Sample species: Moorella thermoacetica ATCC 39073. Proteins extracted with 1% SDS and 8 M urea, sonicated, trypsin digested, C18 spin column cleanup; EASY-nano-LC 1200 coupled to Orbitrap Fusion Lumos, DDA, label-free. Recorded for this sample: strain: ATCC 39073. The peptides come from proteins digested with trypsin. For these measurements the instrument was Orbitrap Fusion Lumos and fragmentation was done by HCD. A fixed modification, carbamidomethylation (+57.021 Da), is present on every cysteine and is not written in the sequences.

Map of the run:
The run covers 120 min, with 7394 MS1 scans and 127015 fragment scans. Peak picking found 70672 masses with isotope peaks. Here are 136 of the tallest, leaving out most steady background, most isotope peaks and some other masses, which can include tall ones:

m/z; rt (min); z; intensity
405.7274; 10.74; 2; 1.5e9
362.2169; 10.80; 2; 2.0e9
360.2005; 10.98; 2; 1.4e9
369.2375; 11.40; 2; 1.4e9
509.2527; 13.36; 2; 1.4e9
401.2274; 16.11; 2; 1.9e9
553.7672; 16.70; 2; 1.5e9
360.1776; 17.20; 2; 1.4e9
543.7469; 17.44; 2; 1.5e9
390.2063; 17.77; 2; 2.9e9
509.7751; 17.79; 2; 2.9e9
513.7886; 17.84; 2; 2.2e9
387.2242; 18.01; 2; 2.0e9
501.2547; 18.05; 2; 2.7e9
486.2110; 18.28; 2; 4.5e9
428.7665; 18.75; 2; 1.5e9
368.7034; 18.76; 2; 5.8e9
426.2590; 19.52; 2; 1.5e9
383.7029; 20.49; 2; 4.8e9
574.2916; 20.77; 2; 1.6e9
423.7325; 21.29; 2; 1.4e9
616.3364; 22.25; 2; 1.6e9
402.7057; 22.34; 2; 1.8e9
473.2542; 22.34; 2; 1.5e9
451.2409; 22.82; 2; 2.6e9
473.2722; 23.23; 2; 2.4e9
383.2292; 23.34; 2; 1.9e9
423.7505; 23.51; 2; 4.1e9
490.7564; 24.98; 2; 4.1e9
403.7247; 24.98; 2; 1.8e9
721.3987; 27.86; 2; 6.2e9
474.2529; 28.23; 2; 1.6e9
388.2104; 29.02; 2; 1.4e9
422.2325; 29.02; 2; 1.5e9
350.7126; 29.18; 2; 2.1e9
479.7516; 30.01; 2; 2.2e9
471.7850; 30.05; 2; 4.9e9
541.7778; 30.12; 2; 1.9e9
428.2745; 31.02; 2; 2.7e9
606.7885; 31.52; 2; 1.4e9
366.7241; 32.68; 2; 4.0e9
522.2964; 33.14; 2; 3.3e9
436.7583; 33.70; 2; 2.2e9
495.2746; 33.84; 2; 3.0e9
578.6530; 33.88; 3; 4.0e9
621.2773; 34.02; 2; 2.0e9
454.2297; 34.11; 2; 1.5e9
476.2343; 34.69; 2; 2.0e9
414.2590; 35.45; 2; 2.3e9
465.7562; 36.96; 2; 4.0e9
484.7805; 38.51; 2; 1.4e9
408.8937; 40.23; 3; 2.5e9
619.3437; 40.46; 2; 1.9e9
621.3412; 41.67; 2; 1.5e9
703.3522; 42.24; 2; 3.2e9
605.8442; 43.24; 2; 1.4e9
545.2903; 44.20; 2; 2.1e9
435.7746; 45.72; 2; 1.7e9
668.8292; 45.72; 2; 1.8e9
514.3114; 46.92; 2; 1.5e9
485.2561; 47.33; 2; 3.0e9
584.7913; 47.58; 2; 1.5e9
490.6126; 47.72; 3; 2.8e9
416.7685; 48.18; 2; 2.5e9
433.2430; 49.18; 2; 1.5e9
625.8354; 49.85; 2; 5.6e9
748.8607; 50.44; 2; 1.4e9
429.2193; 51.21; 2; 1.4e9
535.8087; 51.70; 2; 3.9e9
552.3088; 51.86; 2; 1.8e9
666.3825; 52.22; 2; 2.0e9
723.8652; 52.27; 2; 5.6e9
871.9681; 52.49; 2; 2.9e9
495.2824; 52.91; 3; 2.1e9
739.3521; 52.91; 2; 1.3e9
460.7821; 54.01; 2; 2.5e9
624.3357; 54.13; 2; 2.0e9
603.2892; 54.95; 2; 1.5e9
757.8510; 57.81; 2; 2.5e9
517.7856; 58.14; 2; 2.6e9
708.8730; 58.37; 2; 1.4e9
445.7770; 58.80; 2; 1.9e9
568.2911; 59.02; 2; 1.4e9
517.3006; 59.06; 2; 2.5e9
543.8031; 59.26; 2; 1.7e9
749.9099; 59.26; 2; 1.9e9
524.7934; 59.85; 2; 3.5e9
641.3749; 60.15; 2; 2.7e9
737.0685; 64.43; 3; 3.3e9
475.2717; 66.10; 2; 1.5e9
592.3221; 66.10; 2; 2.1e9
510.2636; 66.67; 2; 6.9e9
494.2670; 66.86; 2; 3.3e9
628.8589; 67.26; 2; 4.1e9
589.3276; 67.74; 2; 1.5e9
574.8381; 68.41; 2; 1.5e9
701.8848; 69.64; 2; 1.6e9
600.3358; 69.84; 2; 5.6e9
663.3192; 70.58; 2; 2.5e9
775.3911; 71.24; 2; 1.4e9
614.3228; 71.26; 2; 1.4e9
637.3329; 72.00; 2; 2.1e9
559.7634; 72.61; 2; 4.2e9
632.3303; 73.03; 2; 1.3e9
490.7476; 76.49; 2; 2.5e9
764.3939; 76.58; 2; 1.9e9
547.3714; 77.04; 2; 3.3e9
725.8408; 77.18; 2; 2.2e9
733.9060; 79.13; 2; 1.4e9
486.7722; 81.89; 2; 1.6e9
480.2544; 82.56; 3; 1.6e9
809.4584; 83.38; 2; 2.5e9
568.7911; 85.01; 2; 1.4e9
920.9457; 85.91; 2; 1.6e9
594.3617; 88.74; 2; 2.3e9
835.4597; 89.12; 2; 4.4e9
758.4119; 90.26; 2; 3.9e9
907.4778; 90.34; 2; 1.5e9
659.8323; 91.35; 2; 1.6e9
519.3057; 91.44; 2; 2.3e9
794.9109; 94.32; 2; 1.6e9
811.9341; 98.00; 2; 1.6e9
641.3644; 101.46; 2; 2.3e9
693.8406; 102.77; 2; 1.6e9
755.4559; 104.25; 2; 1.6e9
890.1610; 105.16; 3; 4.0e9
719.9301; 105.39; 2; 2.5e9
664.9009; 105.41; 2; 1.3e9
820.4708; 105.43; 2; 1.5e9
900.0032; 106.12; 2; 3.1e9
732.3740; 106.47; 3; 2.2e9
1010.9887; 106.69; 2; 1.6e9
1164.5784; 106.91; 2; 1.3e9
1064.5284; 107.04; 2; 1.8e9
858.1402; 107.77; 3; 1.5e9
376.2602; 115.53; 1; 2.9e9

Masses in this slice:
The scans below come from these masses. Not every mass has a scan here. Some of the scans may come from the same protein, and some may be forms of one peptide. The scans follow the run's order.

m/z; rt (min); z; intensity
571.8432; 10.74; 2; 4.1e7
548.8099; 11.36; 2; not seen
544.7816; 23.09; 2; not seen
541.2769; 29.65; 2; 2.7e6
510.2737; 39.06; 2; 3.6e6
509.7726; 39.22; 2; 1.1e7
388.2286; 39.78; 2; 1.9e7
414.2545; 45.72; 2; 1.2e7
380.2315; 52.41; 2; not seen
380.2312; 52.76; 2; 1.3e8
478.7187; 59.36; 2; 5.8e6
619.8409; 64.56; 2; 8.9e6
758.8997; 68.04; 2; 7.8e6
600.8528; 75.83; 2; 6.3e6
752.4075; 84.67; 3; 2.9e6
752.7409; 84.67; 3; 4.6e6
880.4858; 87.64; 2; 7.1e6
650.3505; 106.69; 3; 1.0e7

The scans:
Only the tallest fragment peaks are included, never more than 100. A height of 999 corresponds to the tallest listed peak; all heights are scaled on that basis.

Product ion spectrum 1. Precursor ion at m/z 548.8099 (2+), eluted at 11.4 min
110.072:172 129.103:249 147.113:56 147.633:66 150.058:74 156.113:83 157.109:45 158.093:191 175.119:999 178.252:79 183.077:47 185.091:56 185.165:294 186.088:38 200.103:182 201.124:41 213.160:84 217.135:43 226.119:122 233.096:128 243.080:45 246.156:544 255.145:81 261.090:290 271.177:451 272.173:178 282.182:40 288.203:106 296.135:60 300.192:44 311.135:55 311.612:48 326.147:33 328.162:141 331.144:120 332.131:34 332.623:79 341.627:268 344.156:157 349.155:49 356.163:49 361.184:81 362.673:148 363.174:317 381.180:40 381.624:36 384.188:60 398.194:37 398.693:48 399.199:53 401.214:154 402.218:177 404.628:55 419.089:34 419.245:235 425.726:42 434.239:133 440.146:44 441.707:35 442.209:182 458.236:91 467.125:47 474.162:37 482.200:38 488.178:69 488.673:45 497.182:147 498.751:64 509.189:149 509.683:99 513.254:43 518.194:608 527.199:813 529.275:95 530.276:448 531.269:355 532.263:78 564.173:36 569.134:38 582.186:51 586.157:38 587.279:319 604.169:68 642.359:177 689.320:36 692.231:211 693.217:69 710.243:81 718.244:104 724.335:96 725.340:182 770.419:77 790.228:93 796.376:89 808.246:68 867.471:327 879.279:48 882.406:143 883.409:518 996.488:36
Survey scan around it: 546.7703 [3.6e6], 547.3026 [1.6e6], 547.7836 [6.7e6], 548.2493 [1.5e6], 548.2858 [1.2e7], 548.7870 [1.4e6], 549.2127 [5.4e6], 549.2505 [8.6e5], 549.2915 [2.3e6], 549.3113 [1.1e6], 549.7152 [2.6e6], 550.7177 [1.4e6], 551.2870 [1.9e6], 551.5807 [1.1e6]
Call: TKPQLAPGER
Estimated confidence: 99%
From: UBA/THIF-type NAD/FAD binding fold protein (Moth_1675, Q2RHW2)
Explained peaks: 157.109 y1-H2O, 158.093 y1-NH3, 175.119 y1, 344.156 y3-NH3, 361.184 y3, 425.726 y8-NH3(2+), 434.239 y8(2+), 458.236 y4, 529.275 y5, 642.359 y6, 770.419 y7, 867.471 y8

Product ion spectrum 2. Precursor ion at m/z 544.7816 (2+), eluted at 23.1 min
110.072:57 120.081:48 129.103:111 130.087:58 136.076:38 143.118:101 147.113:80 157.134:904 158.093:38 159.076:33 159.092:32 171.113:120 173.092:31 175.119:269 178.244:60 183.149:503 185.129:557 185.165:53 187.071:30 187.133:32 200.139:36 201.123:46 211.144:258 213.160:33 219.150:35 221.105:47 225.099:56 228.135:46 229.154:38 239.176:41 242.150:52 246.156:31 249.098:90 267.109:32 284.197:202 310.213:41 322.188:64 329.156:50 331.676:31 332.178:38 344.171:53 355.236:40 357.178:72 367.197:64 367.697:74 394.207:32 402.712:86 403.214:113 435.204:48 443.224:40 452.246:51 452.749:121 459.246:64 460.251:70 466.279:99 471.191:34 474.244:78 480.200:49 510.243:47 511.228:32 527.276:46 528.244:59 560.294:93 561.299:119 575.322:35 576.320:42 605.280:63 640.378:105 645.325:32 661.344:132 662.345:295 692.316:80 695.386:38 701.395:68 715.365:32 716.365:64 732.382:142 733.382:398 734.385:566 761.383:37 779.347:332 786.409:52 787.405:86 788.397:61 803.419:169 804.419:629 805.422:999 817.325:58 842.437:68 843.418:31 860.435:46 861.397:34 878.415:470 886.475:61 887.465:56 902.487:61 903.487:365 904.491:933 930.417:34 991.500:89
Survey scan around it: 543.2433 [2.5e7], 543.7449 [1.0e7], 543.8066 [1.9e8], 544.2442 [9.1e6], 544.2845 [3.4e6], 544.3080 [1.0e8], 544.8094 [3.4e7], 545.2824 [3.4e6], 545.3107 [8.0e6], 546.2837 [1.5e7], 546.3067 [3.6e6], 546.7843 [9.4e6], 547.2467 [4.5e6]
Call: PIVSSMGAGNR
Estimated confidence: 99%
From: UBA/THIF-type NAD/FAD binding fold protein (Moth_1675, Q2RHW2)
Explained peaks: 158.093 y1-NH3, 175.119 y1, 183.149 a2, 211.144 b2, 310.213 b3, 329.156 y3-NH3, 474.244 y5, 605.280 y6, 692.316 y7, 779.347 y8, 861.397 y9-NH3, 878.415 y9, 991.500 y10

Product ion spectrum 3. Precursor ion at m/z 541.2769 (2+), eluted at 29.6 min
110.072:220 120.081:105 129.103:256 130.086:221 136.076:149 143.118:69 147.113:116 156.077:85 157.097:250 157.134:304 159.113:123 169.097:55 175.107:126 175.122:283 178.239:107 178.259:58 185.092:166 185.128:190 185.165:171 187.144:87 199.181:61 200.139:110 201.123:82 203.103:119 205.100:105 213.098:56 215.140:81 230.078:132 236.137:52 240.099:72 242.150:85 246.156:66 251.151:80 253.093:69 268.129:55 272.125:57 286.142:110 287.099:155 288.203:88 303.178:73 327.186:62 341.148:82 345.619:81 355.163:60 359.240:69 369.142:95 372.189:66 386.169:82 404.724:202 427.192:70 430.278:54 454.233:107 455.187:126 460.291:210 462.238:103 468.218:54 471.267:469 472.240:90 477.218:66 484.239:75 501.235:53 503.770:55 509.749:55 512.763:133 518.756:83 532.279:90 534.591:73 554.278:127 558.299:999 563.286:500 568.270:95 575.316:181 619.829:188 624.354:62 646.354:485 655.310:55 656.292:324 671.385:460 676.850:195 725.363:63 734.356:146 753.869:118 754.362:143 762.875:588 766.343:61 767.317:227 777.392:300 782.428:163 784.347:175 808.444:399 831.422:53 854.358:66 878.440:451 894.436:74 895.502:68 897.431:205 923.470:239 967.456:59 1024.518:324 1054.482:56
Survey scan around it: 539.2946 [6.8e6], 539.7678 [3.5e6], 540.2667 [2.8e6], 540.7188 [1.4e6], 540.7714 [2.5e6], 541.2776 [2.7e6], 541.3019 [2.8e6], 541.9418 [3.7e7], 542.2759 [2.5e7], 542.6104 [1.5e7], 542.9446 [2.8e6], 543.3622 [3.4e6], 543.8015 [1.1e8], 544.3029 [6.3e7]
Call: ALLQGDSYSK
Estimated confidence: 70%
From: UBA/THIF-type NAD/FAD binding fold protein (Moth_1675, Q2RHW2), if the peptide is right
Explained peaks: 129.103 y1-H2O, 130.086 y1-NH3, 136.076 imm. Y, 147.113 y1, 157.134 a2, 185.128 b2, 484.239 y4, 532.279 precursor-H2O(2+), 656.292 y6, 766.343 y7-H2O, 767.317 y7-NH3, 784.347 y7, 897.431 y8
Probable second peptide in the scan: VGDNITTDHISPAGAR (3+), giving 157.097 b2, 246.156 y2, 272.125 b3, 303.178 y3, 386.169 b4, 471.267 y5, 558.299 y6, 671.385 y7, 808.444 y8, 923.470 y9, 1024.518 y10

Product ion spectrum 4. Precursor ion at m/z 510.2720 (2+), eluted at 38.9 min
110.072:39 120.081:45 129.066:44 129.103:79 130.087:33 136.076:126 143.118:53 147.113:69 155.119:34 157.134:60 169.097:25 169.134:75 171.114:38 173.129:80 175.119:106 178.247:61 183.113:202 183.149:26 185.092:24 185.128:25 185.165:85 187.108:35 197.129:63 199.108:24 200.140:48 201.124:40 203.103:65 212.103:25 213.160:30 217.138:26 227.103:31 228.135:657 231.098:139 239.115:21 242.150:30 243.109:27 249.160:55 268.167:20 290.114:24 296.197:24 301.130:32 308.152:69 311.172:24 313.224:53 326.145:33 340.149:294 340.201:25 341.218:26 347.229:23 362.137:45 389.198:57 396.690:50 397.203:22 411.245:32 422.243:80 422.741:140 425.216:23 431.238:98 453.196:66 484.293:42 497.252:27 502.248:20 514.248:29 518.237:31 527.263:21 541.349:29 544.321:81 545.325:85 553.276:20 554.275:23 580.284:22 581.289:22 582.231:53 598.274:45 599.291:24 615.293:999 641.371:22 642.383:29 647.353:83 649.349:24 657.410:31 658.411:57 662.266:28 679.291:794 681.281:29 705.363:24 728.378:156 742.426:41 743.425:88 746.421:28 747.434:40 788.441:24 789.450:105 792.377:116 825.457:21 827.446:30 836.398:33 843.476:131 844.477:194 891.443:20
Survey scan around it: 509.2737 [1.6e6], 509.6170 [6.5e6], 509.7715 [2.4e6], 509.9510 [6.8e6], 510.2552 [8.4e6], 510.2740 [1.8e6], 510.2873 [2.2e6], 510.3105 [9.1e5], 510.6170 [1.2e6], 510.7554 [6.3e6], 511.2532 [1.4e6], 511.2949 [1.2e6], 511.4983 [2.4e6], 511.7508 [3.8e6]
Call: TEMLIGAAGR at M+1
Estimated confidence: 55%
From: UBA/THIF-type NAD/FAD binding fold protein (Moth_1675, Q2RHW2), if the peptide is right
Explained peaks: 175.119 y1, 203.103 a2, 231.098 b2, 362.137 b3, 431.238 y5, 544.321 y6, 545.325 y6 M+1, 657.410 y7, 658.411 y7 M+1, 788.441 y8, 789.450 y8 M+1

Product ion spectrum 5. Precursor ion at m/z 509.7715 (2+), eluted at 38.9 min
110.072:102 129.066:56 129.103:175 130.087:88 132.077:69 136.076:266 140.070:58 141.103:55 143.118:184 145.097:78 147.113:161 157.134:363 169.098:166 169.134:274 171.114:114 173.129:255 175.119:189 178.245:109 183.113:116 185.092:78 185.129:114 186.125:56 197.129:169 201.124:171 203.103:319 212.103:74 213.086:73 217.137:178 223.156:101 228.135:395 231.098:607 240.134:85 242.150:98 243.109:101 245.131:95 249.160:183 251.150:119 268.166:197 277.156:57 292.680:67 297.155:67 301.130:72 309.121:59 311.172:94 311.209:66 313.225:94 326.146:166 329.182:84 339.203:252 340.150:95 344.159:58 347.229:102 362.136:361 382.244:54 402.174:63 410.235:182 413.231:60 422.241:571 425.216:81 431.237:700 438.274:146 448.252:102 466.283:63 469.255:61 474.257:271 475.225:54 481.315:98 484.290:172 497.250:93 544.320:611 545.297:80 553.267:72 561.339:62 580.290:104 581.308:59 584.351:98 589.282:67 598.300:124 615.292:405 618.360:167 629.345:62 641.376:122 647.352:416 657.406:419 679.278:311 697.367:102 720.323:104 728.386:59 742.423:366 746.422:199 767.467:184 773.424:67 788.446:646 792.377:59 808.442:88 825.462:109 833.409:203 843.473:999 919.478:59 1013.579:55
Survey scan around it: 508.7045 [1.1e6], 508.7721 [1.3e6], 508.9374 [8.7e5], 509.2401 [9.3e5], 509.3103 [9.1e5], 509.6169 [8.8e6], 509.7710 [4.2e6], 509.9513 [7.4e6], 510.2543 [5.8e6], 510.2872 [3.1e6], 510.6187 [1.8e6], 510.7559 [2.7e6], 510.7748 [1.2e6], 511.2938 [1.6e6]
Call: TEMLIGAAGR
Estimated confidence: 99%
From: UBA/THIF-type NAD/FAD binding fold protein (Moth_1675, Q2RHW2)
Explained peaks: 175.119 y1, 203.103 a2, 213.086 b2-H2O, 231.098 b2, 242.150 internal IGA, 362.136 b3, 431.237 y5, 475.225 b4, 544.320 y6, 657.406 y7, 788.446 y8
Probable second peptide in the scan: GGQTVAGIPVYHTVK (3+), giving 147.113 y1, 243.109 b3, 344.159 b4, 347.229 y3, 484.290 y4, 647.352 y5, 746.422 y6, 843.473 y7, 1013.579 y9

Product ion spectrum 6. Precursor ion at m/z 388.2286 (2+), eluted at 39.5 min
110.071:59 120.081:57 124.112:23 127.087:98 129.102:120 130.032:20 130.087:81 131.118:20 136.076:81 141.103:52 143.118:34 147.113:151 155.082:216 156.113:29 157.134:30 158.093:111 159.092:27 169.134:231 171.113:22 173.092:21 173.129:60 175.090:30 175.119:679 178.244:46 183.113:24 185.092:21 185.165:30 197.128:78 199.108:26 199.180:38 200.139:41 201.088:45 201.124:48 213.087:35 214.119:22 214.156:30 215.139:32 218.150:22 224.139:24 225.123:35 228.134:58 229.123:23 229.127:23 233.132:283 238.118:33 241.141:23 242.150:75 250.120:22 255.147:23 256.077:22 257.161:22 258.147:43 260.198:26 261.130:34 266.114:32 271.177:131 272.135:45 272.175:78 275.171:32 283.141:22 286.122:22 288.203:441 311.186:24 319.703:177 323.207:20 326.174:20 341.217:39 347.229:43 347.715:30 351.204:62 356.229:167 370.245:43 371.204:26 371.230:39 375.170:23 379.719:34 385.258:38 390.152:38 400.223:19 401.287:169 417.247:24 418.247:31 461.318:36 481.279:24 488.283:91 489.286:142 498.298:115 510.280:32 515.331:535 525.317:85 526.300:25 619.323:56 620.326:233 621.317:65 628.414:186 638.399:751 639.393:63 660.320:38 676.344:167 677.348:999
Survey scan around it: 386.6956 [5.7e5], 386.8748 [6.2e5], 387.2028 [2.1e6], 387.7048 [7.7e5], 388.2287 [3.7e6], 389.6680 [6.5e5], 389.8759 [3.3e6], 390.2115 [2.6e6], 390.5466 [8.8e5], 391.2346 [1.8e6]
Call: M[+15.9949]LGGLLR
Estimated confidence: 40%
Other contenders: M[+15.9949]GLGLLR (35%)
Explained peaks (top candidate): 158.093 y1-NH3, 175.119 y1, 197.128 b2-CH4SO, 228.134 internal LGG, 233.132 a2, 261.130 b2, 271.177 y2-NH3, 288.203 y2, 341.217 internal LGGL, 356.229 precursor-CH4SO(2+), 375.170 b4, 379.719 precursor-NH3(2+), 401.287 y3, 515.331 y5, 628.414 y6

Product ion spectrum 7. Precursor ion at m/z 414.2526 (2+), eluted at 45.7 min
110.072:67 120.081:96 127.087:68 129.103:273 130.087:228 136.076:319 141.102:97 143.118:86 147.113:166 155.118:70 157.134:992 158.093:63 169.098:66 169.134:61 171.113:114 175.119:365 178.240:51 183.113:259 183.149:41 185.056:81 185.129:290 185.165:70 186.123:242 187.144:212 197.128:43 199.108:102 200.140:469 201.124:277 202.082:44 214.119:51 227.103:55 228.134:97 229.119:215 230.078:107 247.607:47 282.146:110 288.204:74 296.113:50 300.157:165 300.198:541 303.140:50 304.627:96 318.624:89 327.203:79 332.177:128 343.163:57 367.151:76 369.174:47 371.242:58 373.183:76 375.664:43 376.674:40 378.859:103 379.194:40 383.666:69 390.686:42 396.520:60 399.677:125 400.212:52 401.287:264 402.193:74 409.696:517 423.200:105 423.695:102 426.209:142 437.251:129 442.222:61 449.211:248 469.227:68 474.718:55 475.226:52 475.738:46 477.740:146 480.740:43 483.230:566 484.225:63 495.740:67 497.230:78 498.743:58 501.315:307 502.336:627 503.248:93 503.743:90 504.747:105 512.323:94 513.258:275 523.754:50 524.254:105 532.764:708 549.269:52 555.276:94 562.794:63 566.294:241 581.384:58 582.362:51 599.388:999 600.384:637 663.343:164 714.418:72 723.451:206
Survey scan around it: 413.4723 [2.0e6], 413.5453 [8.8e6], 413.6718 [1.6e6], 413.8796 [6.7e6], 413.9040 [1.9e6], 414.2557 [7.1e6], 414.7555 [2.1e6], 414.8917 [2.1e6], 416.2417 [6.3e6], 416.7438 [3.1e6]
Call: LDPTLLR
Estimated confidence: 99%
From: UBA/THIF-type NAD/FAD binding fold protein (Moth_1675, Q2RHW2)
Explained peaks: 158.093 y1-NH3, 175.119 y1, 201.124 a2, 229.119 b2, 288.204 y2, 300.198 y5(2+), 401.287 y3, 502.336 y4, 582.362 y5-NH3, 599.388 y5, 714.418 y6

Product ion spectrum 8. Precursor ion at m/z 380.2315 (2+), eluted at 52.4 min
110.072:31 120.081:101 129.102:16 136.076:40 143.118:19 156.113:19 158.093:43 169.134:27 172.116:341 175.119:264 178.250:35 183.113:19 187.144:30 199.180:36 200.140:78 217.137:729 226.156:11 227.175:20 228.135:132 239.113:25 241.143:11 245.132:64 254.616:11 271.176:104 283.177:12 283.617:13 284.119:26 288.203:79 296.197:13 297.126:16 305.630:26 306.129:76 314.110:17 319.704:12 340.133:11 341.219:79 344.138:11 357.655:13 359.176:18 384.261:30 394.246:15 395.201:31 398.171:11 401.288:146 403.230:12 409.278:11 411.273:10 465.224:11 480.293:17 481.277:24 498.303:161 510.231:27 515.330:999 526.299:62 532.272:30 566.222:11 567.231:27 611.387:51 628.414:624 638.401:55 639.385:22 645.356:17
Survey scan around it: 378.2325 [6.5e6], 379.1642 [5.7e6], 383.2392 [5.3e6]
Call: MLGGLLR
Estimated confidence: 70%
Other contenders: MGLGLLR (5%)
Explained peaks (top candidate): 158.093 y1-NH3, 175.119 y1, 199.180 internal LL-CO, 217.137 a2, 227.175 internal LL, 228.135 internal LGG, 245.132 b2, 271.176 y2-NH3, 288.203 y2, 341.219 internal LGGL, 359.176 b4, 384.261 y3-NH3, 401.288 y3, 498.303 y5-NH3, 515.330 y5, 611.387 y6-NH3, 628.414 y6

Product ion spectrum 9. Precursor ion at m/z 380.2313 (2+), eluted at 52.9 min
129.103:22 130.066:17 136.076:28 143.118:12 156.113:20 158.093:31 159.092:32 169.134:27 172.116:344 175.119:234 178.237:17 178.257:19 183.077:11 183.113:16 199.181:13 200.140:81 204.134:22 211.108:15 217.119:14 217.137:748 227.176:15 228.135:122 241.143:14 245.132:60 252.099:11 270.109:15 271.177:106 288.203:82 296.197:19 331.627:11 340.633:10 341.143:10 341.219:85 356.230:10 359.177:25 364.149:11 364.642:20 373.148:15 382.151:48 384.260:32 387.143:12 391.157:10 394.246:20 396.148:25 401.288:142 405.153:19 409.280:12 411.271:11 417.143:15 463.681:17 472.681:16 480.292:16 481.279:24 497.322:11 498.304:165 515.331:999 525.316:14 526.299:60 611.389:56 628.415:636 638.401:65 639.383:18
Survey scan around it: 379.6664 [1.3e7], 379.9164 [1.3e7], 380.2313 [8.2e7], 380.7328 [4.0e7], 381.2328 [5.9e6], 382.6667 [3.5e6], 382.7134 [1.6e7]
Call: MLGGLLR
Estimated confidence: 75%
Explained peaks: 158.093 y1-NH3, 175.119 y1, 199.181 internal LL-CO, 217.137 a2, 227.176 internal LL, 228.135 internal LGG, 245.132 b2, 271.177 y2-NH3, 288.203 y2, 341.219 internal LGGL, 359.177 b4, 384.260 y3-NH3, 401.288 y3, 498.304 y5-NH3, 515.331 y5, 611.389 y6-NH3, 628.415 y6

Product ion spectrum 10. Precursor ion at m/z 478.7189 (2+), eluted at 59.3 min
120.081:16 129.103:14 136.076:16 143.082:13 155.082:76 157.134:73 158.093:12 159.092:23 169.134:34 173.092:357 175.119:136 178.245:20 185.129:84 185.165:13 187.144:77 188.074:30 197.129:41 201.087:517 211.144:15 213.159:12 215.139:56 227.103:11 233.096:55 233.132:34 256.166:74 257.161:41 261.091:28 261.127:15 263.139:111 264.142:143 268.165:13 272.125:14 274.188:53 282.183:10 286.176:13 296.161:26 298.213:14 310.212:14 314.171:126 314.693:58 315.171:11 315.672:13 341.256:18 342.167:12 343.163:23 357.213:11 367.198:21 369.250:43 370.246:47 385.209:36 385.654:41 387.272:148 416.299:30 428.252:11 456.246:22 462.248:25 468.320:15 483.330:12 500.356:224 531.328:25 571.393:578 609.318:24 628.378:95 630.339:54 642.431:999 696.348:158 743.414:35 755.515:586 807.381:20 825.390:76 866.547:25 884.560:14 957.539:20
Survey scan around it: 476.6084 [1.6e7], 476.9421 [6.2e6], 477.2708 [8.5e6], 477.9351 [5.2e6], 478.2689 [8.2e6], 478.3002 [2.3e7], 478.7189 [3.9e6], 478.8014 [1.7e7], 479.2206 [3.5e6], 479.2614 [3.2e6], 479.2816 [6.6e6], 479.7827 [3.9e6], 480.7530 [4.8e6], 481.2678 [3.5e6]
Call: MESFWTR
Estimated confidence: 90%
From: UBA/THIF-type NAD/FAD binding fold protein (Moth_1675, Q2RHW2)
Explained peaks: 120.081 imm. F, 158.093 y1-NH3, 159.092 imm. W, 175.119 y1, 233.096 a2, 261.091 b2, 462.248 y3, 609.318 y4, 696.348 y5, 807.381 y6-H2O, 825.390 y6
Probable second peptide in the scan: AEIAAILVR (2+), giving 201.087 b2, 274.188 y2, 314.171 b3, 385.209 b4, 387.272 y3, 456.246 b5, 500.356 y4, 571.393 y5, 642.431 y6, 755.515 y7, 884.560 y8

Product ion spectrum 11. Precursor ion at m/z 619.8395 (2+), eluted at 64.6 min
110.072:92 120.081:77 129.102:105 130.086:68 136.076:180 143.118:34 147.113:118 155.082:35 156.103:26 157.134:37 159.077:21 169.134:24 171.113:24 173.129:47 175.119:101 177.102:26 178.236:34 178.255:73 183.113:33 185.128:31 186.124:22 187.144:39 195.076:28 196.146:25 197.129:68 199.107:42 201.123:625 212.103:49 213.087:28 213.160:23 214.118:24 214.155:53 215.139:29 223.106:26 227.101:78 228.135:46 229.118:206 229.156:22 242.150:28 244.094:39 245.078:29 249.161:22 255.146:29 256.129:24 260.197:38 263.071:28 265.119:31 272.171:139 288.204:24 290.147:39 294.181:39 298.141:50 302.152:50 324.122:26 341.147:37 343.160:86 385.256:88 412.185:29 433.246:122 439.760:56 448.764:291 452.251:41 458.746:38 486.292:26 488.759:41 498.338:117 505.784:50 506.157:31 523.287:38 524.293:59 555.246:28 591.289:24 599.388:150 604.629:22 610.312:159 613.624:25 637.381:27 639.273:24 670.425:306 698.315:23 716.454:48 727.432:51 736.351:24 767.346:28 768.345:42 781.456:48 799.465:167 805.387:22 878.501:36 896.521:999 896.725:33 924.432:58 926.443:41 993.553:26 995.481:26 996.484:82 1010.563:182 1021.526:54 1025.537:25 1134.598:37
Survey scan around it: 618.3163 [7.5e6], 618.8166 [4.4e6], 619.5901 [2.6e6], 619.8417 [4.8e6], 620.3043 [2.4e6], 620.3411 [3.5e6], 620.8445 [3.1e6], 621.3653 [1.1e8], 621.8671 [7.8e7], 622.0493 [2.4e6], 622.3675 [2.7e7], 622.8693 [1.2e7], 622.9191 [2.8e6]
Call: DINPEATIIPR
Estimated confidence: 99%
From: UBA/THIF-type NAD/FAD binding fold protein (Moth_1675, Q2RHW2)
Explained peaks: 175.119 y1, 187.144 internal TI-CO, 197.129 internal TI-H2O, 199.107 internal PE-CO, 201.123 a2, 212.103 internal NP, 215.139 internal TI, 227.101 internal PE, 228.135 internal IN, 229.118 b2, 255.146 y2-NH3, 272.171 y2, 298.141 internal PEA, 341.147 internal NPE, 343.160 b3, 385.256 y3, 412.185 internal NPEA, 439.760 y8-H2O(2+), 448.764 y8(2+), 498.338 y4, 505.784 y9(2+), 599.388 y5, 670.425 y6, 781.456 y7-H2O, 799.465 y7, 878.501 y8-H2O, 896.521 y8, 1010.563 y9

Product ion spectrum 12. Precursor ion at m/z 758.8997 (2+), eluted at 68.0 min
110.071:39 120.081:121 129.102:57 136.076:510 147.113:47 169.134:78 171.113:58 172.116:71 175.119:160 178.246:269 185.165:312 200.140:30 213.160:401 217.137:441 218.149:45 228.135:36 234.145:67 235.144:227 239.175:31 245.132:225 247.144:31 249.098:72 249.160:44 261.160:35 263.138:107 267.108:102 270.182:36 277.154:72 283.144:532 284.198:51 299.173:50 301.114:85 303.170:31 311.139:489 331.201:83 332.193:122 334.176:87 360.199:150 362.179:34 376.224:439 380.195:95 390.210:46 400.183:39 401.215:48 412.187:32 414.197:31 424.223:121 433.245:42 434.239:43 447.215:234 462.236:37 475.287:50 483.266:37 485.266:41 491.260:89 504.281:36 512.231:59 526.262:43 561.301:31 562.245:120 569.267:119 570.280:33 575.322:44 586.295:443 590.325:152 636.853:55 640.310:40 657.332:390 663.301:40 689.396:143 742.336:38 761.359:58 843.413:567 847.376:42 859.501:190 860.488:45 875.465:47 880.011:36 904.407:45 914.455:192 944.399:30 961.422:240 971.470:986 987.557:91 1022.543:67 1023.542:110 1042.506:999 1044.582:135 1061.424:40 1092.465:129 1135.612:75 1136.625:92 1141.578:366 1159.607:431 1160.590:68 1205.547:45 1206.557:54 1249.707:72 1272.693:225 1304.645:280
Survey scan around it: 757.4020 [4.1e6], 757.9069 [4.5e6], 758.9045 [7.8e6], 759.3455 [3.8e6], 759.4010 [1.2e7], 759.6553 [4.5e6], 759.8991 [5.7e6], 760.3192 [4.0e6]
Call: no peptide assigned

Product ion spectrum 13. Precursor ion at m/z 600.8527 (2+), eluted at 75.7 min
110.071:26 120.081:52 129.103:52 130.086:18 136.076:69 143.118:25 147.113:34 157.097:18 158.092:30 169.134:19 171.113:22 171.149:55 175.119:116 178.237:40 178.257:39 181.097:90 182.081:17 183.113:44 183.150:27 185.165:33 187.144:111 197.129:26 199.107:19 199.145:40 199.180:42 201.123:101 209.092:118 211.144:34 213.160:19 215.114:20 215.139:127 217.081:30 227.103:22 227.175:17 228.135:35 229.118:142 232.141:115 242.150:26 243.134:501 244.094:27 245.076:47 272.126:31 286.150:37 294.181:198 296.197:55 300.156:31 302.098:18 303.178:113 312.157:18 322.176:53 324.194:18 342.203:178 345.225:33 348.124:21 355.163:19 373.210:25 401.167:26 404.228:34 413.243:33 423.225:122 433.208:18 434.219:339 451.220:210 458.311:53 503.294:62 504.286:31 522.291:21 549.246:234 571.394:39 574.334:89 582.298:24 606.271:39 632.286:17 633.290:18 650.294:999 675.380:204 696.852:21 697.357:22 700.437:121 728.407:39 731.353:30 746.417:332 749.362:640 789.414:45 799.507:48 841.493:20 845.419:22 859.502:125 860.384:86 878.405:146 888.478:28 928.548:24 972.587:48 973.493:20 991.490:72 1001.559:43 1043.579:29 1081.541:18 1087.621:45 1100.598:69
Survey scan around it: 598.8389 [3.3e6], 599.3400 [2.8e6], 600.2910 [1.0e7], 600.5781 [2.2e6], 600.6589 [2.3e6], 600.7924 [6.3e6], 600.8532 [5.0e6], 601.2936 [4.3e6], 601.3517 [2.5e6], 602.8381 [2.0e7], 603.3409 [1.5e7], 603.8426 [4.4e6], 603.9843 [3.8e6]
Call: IDLLATAVTAGR
Estimated confidence: 99%
From: UBA/THIF-type NAD/FAD binding fold protein (Moth_1675, Q2RHW2)
Explained peaks: 158.092 y1-NH3, 175.119 y1, 201.123 a2, 215.114 y2-NH3, 229.118 b2, 232.141 y2, 286.150 y3-NH3, 303.178 y3, 324.194 b3-H2O, 342.203 b3, 373.210 internal TAVT, 404.228 y4, 413.243 internal DLLA, 503.294 y5, 574.334 y6, 675.380 y7, 728.407 y8-H2O, 746.417 y8, 841.493 y9-H2O, 859.502 y9, 972.587 y10, 1087.621 y11

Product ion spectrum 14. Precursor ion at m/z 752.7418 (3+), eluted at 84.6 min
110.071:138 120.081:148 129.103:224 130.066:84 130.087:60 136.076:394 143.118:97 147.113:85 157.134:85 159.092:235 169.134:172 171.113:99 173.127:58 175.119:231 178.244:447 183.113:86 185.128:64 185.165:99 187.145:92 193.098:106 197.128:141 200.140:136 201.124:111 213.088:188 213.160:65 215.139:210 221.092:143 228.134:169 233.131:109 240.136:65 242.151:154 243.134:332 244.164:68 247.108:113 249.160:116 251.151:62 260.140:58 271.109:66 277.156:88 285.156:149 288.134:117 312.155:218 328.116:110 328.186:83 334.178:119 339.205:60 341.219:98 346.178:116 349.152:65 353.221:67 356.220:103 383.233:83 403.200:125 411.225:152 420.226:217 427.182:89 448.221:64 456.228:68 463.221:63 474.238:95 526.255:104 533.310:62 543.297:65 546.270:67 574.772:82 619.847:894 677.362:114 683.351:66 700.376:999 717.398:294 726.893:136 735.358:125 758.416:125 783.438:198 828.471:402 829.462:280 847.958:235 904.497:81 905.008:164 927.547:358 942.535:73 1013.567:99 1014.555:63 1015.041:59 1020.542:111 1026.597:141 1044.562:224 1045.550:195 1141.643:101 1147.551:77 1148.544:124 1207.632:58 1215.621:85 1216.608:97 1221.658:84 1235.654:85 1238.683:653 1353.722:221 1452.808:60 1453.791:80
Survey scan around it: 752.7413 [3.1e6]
Call: AGVGYLELVDPDVVKPSNLNR at M+1
Estimated confidence: 99%
From: UBA/THIF-type NAD/FAD binding fold protein (Moth_1675, Q2RHW2)
Explained peaks: 136.076 imm. Y, 175.119 y1, 200.140 a3, 228.134 b3, 285.156 b4, 312.155 internal VDP, 328.116 internal DPD, 328.186 internal LVD, 334.178 internal GYL, 356.220 internal LEL, 411.225 internal PDVV, 420.226 a5, 427.182 internal VDPD, 448.221 b5, 463.221 internal GYLE, 543.297 b6-H2O, 619.847 y11(2+), 677.362 y12(2+), 683.351 y6-NH3, 700.376 y6, 726.893 y13(2+), 783.438 y14(2+), 828.471 y7, 847.958 y15(2+), 904.497 y16(2+), 927.547 y8, 1014.555 y18(2+), 1026.597 y9, 1141.643 y10, 1221.658 y11-NH3, 1238.683 y11, 1353.722 y12, 1452.808 y13

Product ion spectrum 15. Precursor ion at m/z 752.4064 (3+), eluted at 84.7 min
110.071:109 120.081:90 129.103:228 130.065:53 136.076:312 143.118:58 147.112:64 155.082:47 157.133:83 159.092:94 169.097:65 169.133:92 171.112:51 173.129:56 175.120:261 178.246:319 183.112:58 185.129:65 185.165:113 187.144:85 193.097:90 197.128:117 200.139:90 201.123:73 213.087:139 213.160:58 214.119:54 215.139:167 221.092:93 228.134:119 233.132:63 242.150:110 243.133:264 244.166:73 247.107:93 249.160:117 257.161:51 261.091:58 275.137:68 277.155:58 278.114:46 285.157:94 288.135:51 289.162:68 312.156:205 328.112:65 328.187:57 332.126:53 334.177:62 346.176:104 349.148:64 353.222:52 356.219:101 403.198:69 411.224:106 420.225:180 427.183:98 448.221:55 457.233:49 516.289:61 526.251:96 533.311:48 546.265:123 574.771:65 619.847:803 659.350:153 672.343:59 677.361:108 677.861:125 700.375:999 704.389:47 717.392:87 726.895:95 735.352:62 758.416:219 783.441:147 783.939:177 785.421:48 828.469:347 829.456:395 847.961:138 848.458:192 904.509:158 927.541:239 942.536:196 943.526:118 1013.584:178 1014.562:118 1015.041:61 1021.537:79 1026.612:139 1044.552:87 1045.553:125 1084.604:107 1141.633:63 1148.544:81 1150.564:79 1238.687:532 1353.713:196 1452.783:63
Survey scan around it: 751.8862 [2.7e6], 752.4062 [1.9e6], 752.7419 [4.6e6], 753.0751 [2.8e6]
Call: AGVGYLELVDPDVVKPSNLNR
Estimated confidence: 99%
From: UBA/THIF-type NAD/FAD binding fold protein (Moth_1675, Q2RHW2)
Explained peaks: 136.076 imm. Y, 175.120 y1, 185.165 internal LV-CO, 193.097 internal GY-CO, 200.139 a3, 213.087 internal DP, 213.160 internal LV, 214.119 internal GVG, 215.139 internal LE-CO, 221.092 internal GY, 228.134 b3, 243.133 internal LE, 249.160 internal YL-CO, 257.161 a4, 277.155 internal YL, 285.157 b4, 289.162 y2, 312.156 internal VDP, 328.112 internal DPD, 328.187 internal LVD, 334.177 internal GYL, 356.219 internal LEL, 411.224 internal PDVV, 420.225 a5, 427.183 internal VDPD, 448.221 b5, 457.233 internal ELVD, 516.289 y4, 619.847 y11(2+), 672.343 b7-H2O, 677.361 y12(2+), 677.861 y12(2+) M+1, 700.375 y6, 726.895 y13(2+), 783.441 y14(2+), 783.939 y14(2+) M+1, 785.421 b8-H2O, 828.469 y7, 847.961 y15(2+), 848.458 y15(2+) M+1, 904.509 y16(2+), 927.541 y8, 1026.612 y9, 1141.633 y10, 1238.687 y11, 1353.713 y12, 1452.783 y13

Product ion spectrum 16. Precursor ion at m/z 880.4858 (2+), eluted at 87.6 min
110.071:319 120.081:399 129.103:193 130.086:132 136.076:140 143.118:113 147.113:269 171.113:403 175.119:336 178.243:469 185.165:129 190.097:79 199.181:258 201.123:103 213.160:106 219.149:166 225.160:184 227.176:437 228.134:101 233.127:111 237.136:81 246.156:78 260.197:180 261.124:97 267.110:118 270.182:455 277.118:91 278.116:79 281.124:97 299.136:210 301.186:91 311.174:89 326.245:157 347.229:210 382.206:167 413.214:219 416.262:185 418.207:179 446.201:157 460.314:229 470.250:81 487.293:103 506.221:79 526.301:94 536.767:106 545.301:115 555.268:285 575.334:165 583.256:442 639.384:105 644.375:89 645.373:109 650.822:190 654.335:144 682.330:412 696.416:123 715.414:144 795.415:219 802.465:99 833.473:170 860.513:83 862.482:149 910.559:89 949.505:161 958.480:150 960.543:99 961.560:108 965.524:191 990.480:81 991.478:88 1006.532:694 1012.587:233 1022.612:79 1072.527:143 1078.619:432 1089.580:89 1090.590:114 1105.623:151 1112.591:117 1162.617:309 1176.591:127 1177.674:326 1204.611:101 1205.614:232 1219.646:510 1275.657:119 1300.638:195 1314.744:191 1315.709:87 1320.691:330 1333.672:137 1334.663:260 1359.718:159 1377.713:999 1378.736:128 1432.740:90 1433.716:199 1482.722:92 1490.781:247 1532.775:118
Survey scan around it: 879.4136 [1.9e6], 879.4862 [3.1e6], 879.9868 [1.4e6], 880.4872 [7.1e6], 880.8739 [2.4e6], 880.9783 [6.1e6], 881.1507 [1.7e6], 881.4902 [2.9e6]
Call: VAVIGTGGVGSFAVEGLAR
Estimated confidence: 99%
From: UBA/THIF-type NAD/FAD binding fold protein (Moth_1675, Q2RHW2)
Explained peaks: 120.081 imm. F, 143.118 a2, 171.113 b2, 175.119 y1, 246.156 y2, 270.182 b3, 416.262 y4, 545.301 y5, 644.375 y6, 715.414 y7, 862.482 y8, 949.505 y9, 1006.532 y10, 1162.617 y12, 1219.646 y13, 1320.691 y14, 1359.718 y15-H2O, 1377.713 y15, 1490.781 y16
Probable second peptide in the scan: ILVVEDETTLANTLAR (2+), giving 227.176 b2, 326.245 b3, 645.373 y6, 960.543 y9, 1204.611 y11

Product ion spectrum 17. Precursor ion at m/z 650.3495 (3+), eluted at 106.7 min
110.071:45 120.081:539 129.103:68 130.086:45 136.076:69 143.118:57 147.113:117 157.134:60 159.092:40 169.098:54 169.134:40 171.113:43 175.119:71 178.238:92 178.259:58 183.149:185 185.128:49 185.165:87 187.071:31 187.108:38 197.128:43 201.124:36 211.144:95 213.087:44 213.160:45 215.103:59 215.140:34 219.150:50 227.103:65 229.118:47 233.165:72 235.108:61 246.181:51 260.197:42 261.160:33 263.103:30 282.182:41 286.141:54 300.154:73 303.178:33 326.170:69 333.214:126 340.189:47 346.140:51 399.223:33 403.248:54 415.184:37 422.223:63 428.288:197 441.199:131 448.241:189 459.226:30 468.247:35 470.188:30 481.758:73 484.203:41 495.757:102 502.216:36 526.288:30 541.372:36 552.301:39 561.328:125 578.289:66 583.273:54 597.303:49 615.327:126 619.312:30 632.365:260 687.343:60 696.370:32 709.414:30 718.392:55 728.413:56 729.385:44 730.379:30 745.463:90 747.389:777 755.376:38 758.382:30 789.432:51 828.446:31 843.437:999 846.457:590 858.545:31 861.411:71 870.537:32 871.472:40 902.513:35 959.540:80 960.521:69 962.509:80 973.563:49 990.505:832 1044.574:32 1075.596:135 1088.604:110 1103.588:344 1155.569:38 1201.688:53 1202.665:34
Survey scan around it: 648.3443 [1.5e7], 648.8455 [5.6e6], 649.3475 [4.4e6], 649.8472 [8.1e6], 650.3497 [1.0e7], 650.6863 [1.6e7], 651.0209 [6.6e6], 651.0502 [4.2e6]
Call: FVRPDLDFLVDAIDSVK
Estimated confidence: 99%
From: UBA/THIF-type NAD/FAD binding fold protein (Moth_1675, Q2RHW2)
Explained peaks: 120.081 imm. F, 129.103 y1-H2O, 130.086 y1-NH3, 147.113 y1, 157.134 internal AI-CO, 169.098 internal SV-H2O, 185.128 internal AI, 185.165 internal LV-CO, 187.071 internal DA, 187.108 internal SV, 201.124 internal DL-CO, 213.087 internal PD, 213.160 internal LV, 215.103 internal VD, 219.150 a2, 229.118 internal DL, 233.165 internal FL-CO, 235.108 internal DF-CO, 246.181 y2, 261.160 internal FL, 263.103 internal DF, 286.141 internal VDA, 300.154 internal DAI, 326.170 internal PDL, 333.214 y3, 399.223 internal LVDA, 403.248 b3, 415.184 internal DAID, 422.223 b7(2+), 441.199 internal PDLD, 448.241 y4, 495.757 b8(2+), 552.301 b9(2+), 561.328 y5, 615.327 b5, 632.365 y6, 728.413 b6, 729.385 y7-H2O, 747.389 y7, 828.446 y8-H2O, 843.437 b7, 846.457 y8, 959.540 y9, 962.509 a8, 990.505 b8, 1075.596 a9, 1088.604 y10-H2O, 1103.588 b9, 1202.665 b10

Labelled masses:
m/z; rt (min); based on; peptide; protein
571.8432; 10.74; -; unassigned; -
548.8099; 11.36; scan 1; TKPQLAPGER; UBA/THIF-type NAD/FAD binding fold protein (Q2RHW2)
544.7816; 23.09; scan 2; PIVSSMGAGNR; UBA/THIF-type NAD/FAD binding fold protein (Q2RHW2)
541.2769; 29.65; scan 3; ALLQGDSYSK (uncertain); UBA/THIF-type NAD/FAD binding fold protein (Q2RHW2), if the peptide is right
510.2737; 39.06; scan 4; TEMLIGAAGR at M+1 (uncertain); UBA/THIF-type NAD/FAD binding fold protein (Q2RHW2), if the peptide is right
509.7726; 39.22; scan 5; TEMLIGAAGR; UBA/THIF-type NAD/FAD binding fold protein (Q2RHW2)
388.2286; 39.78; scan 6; M[+15.9949]LGGLLR (only a guess); -
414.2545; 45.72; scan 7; LDPTLLR; UBA/THIF-type NAD/FAD binding fold protein (Q2RHW2)
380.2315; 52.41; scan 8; MLGGLLR (uncertain); -
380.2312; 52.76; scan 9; MLGGLLR (uncertain); -
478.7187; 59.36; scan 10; MESFWTR; UBA/THIF-type NAD/FAD binding fold protein (Q2RHW2)
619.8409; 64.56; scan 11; DINPEATIIPR; UBA/THIF-type NAD/FAD binding fold protein (Q2RHW2)
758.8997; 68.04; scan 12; unassigned; -
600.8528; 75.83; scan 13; IDLLATAVTAGR; UBA/THIF-type NAD/FAD binding fold protein (Q2RHW2)
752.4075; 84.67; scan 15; AGVGYLELVDPDVVKPSNLNR; UBA/THIF-type NAD/FAD binding fold protein (Q2RHW2)
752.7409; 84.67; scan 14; AGVGYLELVDPDVVKPSNLNR at M+1; UBA/THIF-type NAD/FAD binding fold protein (Q2RHW2)
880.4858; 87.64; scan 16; VAVIGTGGVGSFAVEGLAR; UBA/THIF-type NAD/FAD binding fold protein (Q2RHW2)
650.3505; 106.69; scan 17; FVRPDLDFLVDAIDSVK; UBA/THIF-type NAD/FAD binding fold protein (Q2RHW2)

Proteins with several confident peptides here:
- Scans 1, 2, 5, 7, 10, 11, 13, 14, 15, 16 and 17: 10 peptides of UBA/THIF-type NAD/FAD binding fold protein (Moth_1675, Q2RHW2). These scans cover residues 1-17, 25-64, 87-97, 109-125, 128-157 and 200-209 of its 242 residues. Scans 3 and 4 may belong here too.